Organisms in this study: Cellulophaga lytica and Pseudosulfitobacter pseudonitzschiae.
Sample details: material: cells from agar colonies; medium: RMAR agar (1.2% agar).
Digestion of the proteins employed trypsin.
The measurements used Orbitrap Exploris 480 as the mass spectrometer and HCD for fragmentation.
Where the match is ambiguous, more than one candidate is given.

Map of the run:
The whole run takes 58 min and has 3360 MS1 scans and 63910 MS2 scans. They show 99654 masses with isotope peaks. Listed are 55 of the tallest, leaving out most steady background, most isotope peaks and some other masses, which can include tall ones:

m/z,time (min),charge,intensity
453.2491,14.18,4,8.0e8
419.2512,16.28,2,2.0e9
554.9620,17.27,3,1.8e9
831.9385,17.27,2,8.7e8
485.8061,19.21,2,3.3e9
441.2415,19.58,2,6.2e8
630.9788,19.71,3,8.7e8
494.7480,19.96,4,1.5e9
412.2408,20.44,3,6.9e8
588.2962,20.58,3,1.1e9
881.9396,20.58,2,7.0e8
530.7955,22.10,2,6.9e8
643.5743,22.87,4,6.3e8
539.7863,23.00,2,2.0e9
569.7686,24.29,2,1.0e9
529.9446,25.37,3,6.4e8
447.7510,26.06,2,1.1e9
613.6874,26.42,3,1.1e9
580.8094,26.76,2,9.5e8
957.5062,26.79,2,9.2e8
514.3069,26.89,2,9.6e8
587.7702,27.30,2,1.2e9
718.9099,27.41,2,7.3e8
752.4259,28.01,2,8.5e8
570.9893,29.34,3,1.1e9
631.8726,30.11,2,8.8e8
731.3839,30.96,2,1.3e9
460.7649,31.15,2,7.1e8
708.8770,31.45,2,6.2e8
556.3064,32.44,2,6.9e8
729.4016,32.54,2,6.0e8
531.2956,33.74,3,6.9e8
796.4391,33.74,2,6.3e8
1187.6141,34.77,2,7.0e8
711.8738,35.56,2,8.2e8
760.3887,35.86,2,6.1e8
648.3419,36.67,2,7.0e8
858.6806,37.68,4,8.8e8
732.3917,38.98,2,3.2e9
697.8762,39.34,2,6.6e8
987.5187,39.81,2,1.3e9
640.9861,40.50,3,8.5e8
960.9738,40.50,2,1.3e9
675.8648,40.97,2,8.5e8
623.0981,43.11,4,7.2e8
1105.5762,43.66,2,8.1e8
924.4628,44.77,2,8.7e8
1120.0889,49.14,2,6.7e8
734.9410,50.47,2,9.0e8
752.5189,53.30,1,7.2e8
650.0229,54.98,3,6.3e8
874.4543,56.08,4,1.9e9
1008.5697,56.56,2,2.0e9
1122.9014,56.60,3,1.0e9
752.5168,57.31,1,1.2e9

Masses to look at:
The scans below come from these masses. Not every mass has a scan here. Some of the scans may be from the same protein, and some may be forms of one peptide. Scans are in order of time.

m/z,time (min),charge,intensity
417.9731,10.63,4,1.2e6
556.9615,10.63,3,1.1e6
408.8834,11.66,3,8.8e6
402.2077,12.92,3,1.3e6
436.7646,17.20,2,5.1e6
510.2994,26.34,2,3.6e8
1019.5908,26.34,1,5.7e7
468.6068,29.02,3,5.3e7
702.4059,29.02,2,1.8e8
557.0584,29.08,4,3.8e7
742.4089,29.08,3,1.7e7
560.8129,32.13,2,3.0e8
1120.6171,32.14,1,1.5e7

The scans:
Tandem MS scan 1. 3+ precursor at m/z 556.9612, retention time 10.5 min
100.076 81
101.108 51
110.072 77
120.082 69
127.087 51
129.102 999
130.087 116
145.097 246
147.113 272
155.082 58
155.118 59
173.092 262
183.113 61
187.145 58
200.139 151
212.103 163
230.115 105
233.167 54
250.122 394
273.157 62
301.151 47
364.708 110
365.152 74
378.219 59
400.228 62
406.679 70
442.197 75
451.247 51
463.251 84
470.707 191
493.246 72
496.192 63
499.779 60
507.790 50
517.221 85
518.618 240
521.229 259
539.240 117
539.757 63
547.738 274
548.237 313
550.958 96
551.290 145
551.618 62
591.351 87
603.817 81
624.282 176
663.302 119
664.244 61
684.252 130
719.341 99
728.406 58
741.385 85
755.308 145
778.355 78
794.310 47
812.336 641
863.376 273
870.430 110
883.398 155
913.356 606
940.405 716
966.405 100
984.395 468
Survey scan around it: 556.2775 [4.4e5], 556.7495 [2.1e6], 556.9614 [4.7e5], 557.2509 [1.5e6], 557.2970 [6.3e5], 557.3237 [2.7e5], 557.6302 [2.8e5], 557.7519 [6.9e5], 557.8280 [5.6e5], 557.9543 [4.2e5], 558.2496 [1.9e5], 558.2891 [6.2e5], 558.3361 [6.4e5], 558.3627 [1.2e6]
Fragment assignments: 147.113 y1 +K, 463.251 y5, 591.351 y6 +K, 728.406 y7 +H, 364.708 y7++, 400.228 y8++ +A, 518.618 y14+++, 741.385 b6, 870.430 b7 +E, 539.757 b9++ +AH, 603.817 b10++ +K, 129.102 y1-H2O, 130.087 y1-NH3, 550.958 parent-H2O+++, 551.290 parent-NH3+++, 101.108 imm. K, 110.072 imm. H
Candidate: DIRDIQEAHKSATGK - fairly confident, 90%

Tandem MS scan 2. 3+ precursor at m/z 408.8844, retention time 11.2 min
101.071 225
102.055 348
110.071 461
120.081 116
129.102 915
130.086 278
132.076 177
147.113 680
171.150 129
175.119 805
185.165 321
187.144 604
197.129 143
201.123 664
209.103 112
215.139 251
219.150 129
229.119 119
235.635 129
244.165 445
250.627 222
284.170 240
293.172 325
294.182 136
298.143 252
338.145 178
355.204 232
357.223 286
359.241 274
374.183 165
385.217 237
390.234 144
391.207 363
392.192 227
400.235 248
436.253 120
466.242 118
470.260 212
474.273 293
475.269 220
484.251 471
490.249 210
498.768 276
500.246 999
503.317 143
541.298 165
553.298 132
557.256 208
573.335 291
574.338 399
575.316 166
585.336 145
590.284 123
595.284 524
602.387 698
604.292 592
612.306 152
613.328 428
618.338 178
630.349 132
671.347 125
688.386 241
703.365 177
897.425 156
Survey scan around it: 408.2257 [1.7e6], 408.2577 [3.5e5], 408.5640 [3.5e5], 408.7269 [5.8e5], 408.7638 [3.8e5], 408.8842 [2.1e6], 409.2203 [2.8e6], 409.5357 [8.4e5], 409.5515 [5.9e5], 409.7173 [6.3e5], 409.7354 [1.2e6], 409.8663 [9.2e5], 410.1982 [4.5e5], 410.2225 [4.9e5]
Fragment assignments: 147.113 y1 +K, 284.170 y2 +H, 355.204 y3 +A, 484.251 y4 +E, 612.306 y5 +Q, 498.768 y8++ +RDI, 229.119 b2 +DI, 385.217 b3 +R, 500.246 b4 +D, 250.627 b4++, 613.328 b5 +I, 129.102 y1-H2O, 130.086 y1-NH3, 466.242 y4-H2O, 595.284 y5-NH3, 298.143 y5-NH3++, 490.249 y8-NH3++, 201.123 a2, 357.223 a3, 585.336 a5, 338.145 int(EAH), 101.071 imm. Q, 102.055 imm. E, 110.071 imm. H
Candidate: DIRDIQEAHK - confident, 99%

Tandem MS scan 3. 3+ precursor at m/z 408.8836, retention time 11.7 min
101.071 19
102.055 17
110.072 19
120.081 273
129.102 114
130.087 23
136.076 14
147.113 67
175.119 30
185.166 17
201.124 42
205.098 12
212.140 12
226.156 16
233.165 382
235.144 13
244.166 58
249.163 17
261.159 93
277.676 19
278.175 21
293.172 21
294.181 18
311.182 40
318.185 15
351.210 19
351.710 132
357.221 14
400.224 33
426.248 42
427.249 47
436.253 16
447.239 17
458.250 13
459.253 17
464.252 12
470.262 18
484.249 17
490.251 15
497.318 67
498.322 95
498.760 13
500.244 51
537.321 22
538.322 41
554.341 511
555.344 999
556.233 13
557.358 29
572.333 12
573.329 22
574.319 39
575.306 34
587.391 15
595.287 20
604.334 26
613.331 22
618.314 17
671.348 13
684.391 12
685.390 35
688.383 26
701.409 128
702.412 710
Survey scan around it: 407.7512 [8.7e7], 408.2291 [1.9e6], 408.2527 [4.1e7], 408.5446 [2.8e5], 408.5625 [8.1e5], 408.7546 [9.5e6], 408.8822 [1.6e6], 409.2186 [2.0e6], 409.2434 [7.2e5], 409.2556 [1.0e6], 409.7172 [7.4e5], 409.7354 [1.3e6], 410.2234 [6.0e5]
The same precursor as scan 2. Recurring here: that scan's b4, b5, y1, y4 and y8++.
Fragment assignments: 147.113 y1 +K, 484.249 y4 +EAH, 498.760 y8++, 500.244 b4, 613.331 b5 +I, 129.102 y1-H2O, 130.087 y1-NH3, 595.287 y5-NH3, 490.251 y8-NH3++, 201.124 a2, 357.221 a3, 101.071 imm. Q, 102.055 imm. E, 110.072 imm. H
Candidate: DIRDIQEAHK - fairly confident, 90%

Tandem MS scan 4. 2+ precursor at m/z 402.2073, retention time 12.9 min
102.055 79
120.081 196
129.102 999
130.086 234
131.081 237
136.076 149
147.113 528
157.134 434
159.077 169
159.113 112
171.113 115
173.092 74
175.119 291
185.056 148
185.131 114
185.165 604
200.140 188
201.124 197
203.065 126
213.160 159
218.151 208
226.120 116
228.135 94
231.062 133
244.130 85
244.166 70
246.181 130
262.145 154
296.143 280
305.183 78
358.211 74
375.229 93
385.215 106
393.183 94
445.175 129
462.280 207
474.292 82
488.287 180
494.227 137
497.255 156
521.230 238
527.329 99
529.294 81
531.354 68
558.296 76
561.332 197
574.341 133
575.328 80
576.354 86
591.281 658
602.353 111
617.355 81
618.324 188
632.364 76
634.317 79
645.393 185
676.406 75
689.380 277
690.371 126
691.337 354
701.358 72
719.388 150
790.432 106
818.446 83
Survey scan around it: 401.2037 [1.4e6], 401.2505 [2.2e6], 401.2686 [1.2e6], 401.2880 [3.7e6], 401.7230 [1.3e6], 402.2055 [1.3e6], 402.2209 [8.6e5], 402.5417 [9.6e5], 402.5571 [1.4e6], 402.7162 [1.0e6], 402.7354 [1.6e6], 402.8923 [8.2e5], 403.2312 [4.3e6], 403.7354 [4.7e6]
Fragment assignments: none
Candidate: no peptide assigned

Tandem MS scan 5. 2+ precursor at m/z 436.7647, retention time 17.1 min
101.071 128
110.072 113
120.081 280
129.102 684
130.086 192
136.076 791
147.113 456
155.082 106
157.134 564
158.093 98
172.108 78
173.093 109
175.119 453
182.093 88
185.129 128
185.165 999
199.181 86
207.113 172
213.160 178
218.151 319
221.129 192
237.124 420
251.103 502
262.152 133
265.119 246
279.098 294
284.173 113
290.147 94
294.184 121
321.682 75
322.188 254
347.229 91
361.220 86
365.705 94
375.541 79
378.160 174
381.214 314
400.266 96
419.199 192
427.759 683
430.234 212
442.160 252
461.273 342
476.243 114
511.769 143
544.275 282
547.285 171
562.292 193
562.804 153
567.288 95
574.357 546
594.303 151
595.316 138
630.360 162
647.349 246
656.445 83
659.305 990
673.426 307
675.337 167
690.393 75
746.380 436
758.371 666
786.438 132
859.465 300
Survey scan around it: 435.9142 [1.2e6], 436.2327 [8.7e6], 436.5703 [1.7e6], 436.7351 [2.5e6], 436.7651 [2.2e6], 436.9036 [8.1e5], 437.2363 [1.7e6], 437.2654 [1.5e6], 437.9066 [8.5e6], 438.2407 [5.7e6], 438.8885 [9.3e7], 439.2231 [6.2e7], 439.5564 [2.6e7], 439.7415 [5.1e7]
Fragment assignments: 147.113 y1 +K, 347.229 y3 +SL, 461.273 y4 +N, 574.357 y5 +I, 673.426 y6 +V, 129.102 y1-H2O, 130.086 y1-NH3, 182.093 b2-H2O, 595.316 b6-H2O, 101.071 a1, 172.108 a2, 427.759 parent-H2O++
Candidate: QAVINSLK - confident, 99%

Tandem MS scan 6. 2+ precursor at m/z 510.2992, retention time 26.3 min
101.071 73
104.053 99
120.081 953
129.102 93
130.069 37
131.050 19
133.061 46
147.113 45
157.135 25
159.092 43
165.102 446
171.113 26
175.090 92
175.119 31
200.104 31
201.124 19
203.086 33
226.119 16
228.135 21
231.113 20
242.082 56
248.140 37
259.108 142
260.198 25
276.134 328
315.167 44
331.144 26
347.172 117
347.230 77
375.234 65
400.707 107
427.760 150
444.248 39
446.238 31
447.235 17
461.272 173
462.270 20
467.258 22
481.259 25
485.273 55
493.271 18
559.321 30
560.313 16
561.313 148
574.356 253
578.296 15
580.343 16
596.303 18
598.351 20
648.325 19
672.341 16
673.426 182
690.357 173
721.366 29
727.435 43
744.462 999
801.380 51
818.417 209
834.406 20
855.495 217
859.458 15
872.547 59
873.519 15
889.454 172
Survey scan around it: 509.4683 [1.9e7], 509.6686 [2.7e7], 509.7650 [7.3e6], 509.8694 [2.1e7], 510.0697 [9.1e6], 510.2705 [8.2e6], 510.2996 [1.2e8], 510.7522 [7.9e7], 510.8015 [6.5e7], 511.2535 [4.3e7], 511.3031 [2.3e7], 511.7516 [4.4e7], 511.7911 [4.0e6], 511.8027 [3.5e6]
Against scan 5, the neutral mass is about 147.07 Da heavier. Recurring here: that scan's y1, y3, y4, y5 and y6.
Fragment assignments: 147.113 y1 +K, 260.198 y2 +L, 347.230 y3 +S, 461.272 y4 +N, 574.356 y5 +I, 673.426 y6 +V, 744.462 y7 +A, 276.134 b2 +FQ, 347.172 b3 +A, 446.238 b4 +V, 559.321 b5 +I, 129.102 y1-H2O, 444.248 y4-NH3, 727.435 y7-NH3, 855.495 y8-NH3, 427.760 y8-H2O++, 259.108 b2-NH3, 248.140 a2, 171.113 int(AV), 200.104 int(QA), 201.124 int(SL), 228.135 int(IN), 315.167 int(INS), 101.071 imm. Q, 120.081 imm. F
Candidate: FQAVINSLK - confident, 99%
Another precursor seems to contribute: MAQEWSLR [z=2] - 175.119 y1, 203.086 b2, 331.144 b3, 375.234 y3, 561.313 y4, 690.357 y5, 818.417 y6, 889.454 y7

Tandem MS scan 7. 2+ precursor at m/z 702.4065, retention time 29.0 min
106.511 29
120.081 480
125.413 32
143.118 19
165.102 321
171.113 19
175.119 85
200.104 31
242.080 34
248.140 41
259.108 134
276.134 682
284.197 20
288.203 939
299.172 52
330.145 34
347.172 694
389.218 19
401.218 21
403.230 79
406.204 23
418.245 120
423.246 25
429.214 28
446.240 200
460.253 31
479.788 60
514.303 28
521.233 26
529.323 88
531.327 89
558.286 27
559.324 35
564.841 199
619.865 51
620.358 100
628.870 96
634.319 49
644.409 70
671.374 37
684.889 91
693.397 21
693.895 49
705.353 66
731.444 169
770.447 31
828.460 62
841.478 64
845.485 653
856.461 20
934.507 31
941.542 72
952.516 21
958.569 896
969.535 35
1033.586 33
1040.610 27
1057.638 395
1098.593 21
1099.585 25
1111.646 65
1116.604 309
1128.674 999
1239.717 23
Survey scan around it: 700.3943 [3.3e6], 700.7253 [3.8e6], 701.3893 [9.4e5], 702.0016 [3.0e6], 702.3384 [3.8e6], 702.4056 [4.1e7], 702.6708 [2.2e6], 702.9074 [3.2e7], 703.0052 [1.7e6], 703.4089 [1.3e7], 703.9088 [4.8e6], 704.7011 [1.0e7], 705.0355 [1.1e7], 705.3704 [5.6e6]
Against scan 6, this peptide measures about 384.21 Da heavier. Recurring here: scan 6's b2, b3, b4 and b5. Moved by the same mass: that scan's y1 to 531.327 (y4 here), y2 to 644.409 (y5 here), y3 to 731.444 (y6 here), y4 to 845.485 (y7 here), y5 to 958.569 (y8 here).
Fragment assignments: 175.119 y1 +R, 288.203 y2 +I, 403.230 y3 +D, 531.327 y4 +K, 644.409 y5 +L, 731.444 y6 +S, 845.485 y7 +N, 423.246 y7++, 958.569 y8 +I, 479.788 y8++, 1057.638 y9 +V, 529.323 y9++, 1128.674 y10 +A, 564.841 y10++, 628.870 y11++ +Q, 276.134 b2 +FQ, 347.172 b3 +A, 446.240 b4 +V, 559.324 b5 +I, 1116.604 b10, 514.303 y4-NH3, 828.460 y7-NH3, 941.542 y8-NH3, 1040.610 y9-NH3, 1111.646 y10-NH3, 1239.717 y11-NH3, 619.865 y11-H2O++, 620.358 y11-NH3++, 259.108 b2-NH3, 330.145 b3-NH3, 429.214 b4-NH3, 856.461 b8-NH3, 1098.593 b10-H2O, 1099.585 b10-NH3, 248.140 a2, 418.245 a4, 693.397 parent-H2O++, 693.895 parent-NH3++, 143.118 int(AV-CO), 171.113 int(AV), 200.104 int(QA), 284.197 int(AVI), 299.172 int(QAV), 120.081 imm. F
Candidate: FQAVINSLKDIR - confident, 99%

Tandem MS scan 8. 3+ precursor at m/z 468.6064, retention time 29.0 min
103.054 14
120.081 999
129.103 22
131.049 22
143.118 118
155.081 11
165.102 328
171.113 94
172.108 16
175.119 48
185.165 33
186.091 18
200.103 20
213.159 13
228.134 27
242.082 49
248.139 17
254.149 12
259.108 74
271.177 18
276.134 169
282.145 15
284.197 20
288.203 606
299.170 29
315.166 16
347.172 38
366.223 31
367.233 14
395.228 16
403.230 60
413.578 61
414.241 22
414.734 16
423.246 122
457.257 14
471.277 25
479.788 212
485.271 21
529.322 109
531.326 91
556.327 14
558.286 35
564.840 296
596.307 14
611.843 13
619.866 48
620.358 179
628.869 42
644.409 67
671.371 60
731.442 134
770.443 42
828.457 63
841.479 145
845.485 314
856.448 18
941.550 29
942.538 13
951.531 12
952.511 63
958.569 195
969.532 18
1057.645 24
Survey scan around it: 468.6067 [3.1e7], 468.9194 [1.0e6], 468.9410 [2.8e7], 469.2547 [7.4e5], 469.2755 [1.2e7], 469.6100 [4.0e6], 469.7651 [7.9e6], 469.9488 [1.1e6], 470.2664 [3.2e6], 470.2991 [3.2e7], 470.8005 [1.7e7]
The same neutral mass as scan 7, in a different charge state and at about the same time. Recurring here: scan 7's y7, y7++, y8, y8++, y9, y9++, y10++ and y11++.
Fragment assignments: 175.119 y1 +R, 288.203 y2 +I, 403.230 y3 +D, 531.326 y4 +K, 644.409 y5 +L, 731.442 y6 +S, 366.223 y6++, 845.485 y7 +N, 423.246 y7++, 958.569 y8 +I, 479.788 y8++, 1057.645 y9 +V, 529.322 y9++, 564.840 y10++ +A, 628.869 y11++ +Q, 276.134 b2 +FQ, 347.172 b3 +A, 271.177 y2-NH3, 828.457 y7-NH3, 414.241 y7-H2O++, 414.734 y7-NH3++, 941.550 y8-NH3, 471.277 y8-NH3++, 556.327 y10-NH3++, 619.866 y11-H2O++, 620.358 y11-NH3++, 259.108 b2-NH3, 248.139 a2, 143.118 int(AV-CO), 171.113 int(AV), 172.108 int(QA-CO), 185.165 int(VI-CO), 200.103 int(QA), 213.159 int(VI), 228.134 int(IN), 284.197 int(AVI), 299.170 int(QAV), 315.166 int(INS), 120.081 imm. F
Candidate: FQAVINSLKDIR - confident, 99%

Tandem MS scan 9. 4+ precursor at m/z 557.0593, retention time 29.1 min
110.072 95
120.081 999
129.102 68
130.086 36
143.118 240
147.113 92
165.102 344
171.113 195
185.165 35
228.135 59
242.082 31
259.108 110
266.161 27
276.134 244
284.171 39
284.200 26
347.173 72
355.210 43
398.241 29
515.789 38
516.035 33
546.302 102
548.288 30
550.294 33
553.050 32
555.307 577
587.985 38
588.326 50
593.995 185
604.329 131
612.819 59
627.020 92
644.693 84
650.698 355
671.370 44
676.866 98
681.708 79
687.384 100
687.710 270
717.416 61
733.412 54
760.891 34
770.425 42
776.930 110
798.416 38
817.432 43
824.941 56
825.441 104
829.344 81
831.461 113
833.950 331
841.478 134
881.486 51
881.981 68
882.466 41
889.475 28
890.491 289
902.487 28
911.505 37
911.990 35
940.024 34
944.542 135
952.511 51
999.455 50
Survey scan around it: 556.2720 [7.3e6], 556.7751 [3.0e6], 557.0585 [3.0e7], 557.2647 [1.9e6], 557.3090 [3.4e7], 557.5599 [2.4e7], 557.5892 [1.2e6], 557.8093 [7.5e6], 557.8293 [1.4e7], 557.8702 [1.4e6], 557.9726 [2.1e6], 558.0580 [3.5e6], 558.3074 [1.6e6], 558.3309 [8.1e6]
Compared with scan 7, this peptide measures about 821.41 Da heavier. The peaks in common include that scan's b2 and b3. Moved by the same mass, divided by the ion's charge: that scan's y7++ to 833.950 (y14++ here), y8++ to 890.491 (y15++ here), y9++ to 940.024 (y16++ here).
Fragment assignments: 147.113 y1 +K, 284.171 y2 +H, 355.210 y3 +A, 555.307 y9++, 612.819 y10++ +D, 676.866 y11++ +K, 733.412 y12++ +L, 776.930 y13++ +S, 833.950 y14++ +N, 890.491 y15++ +I, 593.995 y15+++, 940.024 y16++ +V, 627.020 y16+++, 650.698 y17+++ +A, 276.134 b2 +FQ, 347.173 b3 +A, 129.102 y1-H2O, 130.086 y1-NH3, 266.161 y2-H2O, 546.302 y9-H2O++, 824.941 y14-H2O++, 825.441 y14-NH3++, 881.486 y15-H2O++, 881.981 y15-NH3++, 259.108 b2-NH3, 550.294 b10-NH3++, 143.118 int(AV-CO), 171.113 int(AV), 228.135 int(IN), 398.241 int(AVIN), 110.072 imm. H, 120.081 imm. F
Candidate: FQAVINSLKDIRDIQEAHK - confident, 99%

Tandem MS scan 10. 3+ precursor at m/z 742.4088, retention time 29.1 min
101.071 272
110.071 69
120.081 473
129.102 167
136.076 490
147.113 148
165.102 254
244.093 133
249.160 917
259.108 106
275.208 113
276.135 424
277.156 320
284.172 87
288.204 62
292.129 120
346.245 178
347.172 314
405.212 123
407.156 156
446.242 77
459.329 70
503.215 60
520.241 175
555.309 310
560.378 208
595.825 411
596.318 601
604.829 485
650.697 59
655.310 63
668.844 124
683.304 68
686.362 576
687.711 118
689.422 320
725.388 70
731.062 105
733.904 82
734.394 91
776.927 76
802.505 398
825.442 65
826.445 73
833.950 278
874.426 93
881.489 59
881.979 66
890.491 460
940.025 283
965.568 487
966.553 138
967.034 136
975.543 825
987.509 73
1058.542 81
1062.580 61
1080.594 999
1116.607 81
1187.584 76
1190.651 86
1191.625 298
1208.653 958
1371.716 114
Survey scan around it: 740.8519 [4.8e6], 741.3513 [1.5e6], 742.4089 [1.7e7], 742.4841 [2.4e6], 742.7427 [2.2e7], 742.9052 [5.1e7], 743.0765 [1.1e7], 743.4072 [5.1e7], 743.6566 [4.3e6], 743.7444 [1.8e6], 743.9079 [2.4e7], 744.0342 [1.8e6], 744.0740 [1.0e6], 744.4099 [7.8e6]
Same neutral mass as scan 9, in a different charge state and at about the same time. Shared peaks include that scan's y1, y2, y9++, y13++, y14++, y15++, y16++ and y17+++.
Fragment assignments: 147.113 y1 +K, 284.172 y2 +H, 555.309 y9++, 776.927 y13++, 833.950 y14++ +N, 890.491 y15++ +I, 940.025 y16++ +V, 975.543 y17++ +A, 650.697 y17+++, 276.135 b2 +FQ, 347.172 b3 +A, 446.242 b4 +V, 1116.607 b10, 129.102 y1-H2O, 825.442 y14-NH3++, 881.489 y15-H2O++, 881.979 y15-NH3++, 967.034 y17-NH3++, 259.108 b2-NH3, 101.071 imm. Q, 110.071 imm. H, 120.081 imm. F
Candidate: FQAVINSLKDIRDIQEAHK - confident, 99%

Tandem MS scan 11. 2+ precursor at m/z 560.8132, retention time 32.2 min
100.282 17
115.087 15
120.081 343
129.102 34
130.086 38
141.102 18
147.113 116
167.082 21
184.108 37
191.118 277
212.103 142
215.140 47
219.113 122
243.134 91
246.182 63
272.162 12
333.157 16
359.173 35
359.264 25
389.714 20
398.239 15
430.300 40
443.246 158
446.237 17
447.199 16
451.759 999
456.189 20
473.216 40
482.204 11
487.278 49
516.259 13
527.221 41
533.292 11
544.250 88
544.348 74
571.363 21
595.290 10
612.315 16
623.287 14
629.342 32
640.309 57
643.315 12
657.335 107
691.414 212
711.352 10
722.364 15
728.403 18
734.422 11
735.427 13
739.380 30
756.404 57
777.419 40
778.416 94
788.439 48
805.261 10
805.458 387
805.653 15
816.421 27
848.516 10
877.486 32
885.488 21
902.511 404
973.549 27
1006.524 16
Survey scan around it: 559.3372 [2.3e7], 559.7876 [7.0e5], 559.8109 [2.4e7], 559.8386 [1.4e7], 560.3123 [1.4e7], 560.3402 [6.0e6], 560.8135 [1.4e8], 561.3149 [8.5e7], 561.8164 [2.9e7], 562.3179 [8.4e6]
Fragment assignments: 147.113 y1 +K, 246.182 y2 +V, 359.264 y3 +L, 430.300 y4 +A, 544.348 y5 +N, 691.414 y6 +F, 805.458 y7 +N, 902.511 y8 +P, 451.759 y8++, 973.549 y9 +A, 487.278 y9++, 219.113 b2 +FA, 129.102 y1-H2O, 130.086 y1-NH3, 885.488 y8-NH3, 443.246 y8-NH3++, 191.118 a2, 184.108 int(PN-CO), 212.103 int(PN), 333.157 int(FNA), 359.173 int(PNF), 398.239 int(NALV), 446.237 int(FNAL), 447.199 int(NFNA), 473.216 int(PNFN), 544.250 int(PNFNA), 657.335 int(PNFNAL), 120.081 imm. F
Candidate: FAPNFNALVK - confident, 99%

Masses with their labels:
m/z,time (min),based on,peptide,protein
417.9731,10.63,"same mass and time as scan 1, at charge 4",DIRDIQEAHKSATGK,Uncharacterized protein (F0RIP8)
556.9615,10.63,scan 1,DIRDIQEAHKSATGK,Uncharacterized protein (F0RIP8)
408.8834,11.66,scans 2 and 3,DIRDIQEAHK,Uncharacterized protein (F0RIP8)
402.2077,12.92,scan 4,unknown,-
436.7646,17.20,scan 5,QAVINSLK,Uncharacterized protein (F0RIP8)
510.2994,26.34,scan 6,FQAVINSLK,Uncharacterized protein (F0RIP8)
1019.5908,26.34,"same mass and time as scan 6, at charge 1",FQAVINSLK,Uncharacterized protein (F0RIP8)
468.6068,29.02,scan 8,FQAVINSLKDIR,Uncharacterized protein (F0RIP8)
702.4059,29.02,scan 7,FQAVINSLKDIR,Uncharacterized protein (F0RIP8)
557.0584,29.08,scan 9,FQAVINSLKDIRDIQEAHK,Uncharacterized protein (F0RIP8)
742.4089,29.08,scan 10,FQAVINSLKDIRDIQEAHK,Uncharacterized protein (F0RIP8)
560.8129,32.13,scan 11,FAPNFNALVK,Uncharacterized protein (F0RIP8)
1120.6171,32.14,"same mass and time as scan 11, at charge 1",FAPNFNALVK,Uncharacterized protein (F0RIP8)

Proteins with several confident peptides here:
- Scans 1, 2, 3, 5, 6, 7, 8, 9, 10 and 11: 7 peptides of Uncharacterized protein (Celly_2575, F0RIP8). These scans cover residues 38-71 of its 217 residues.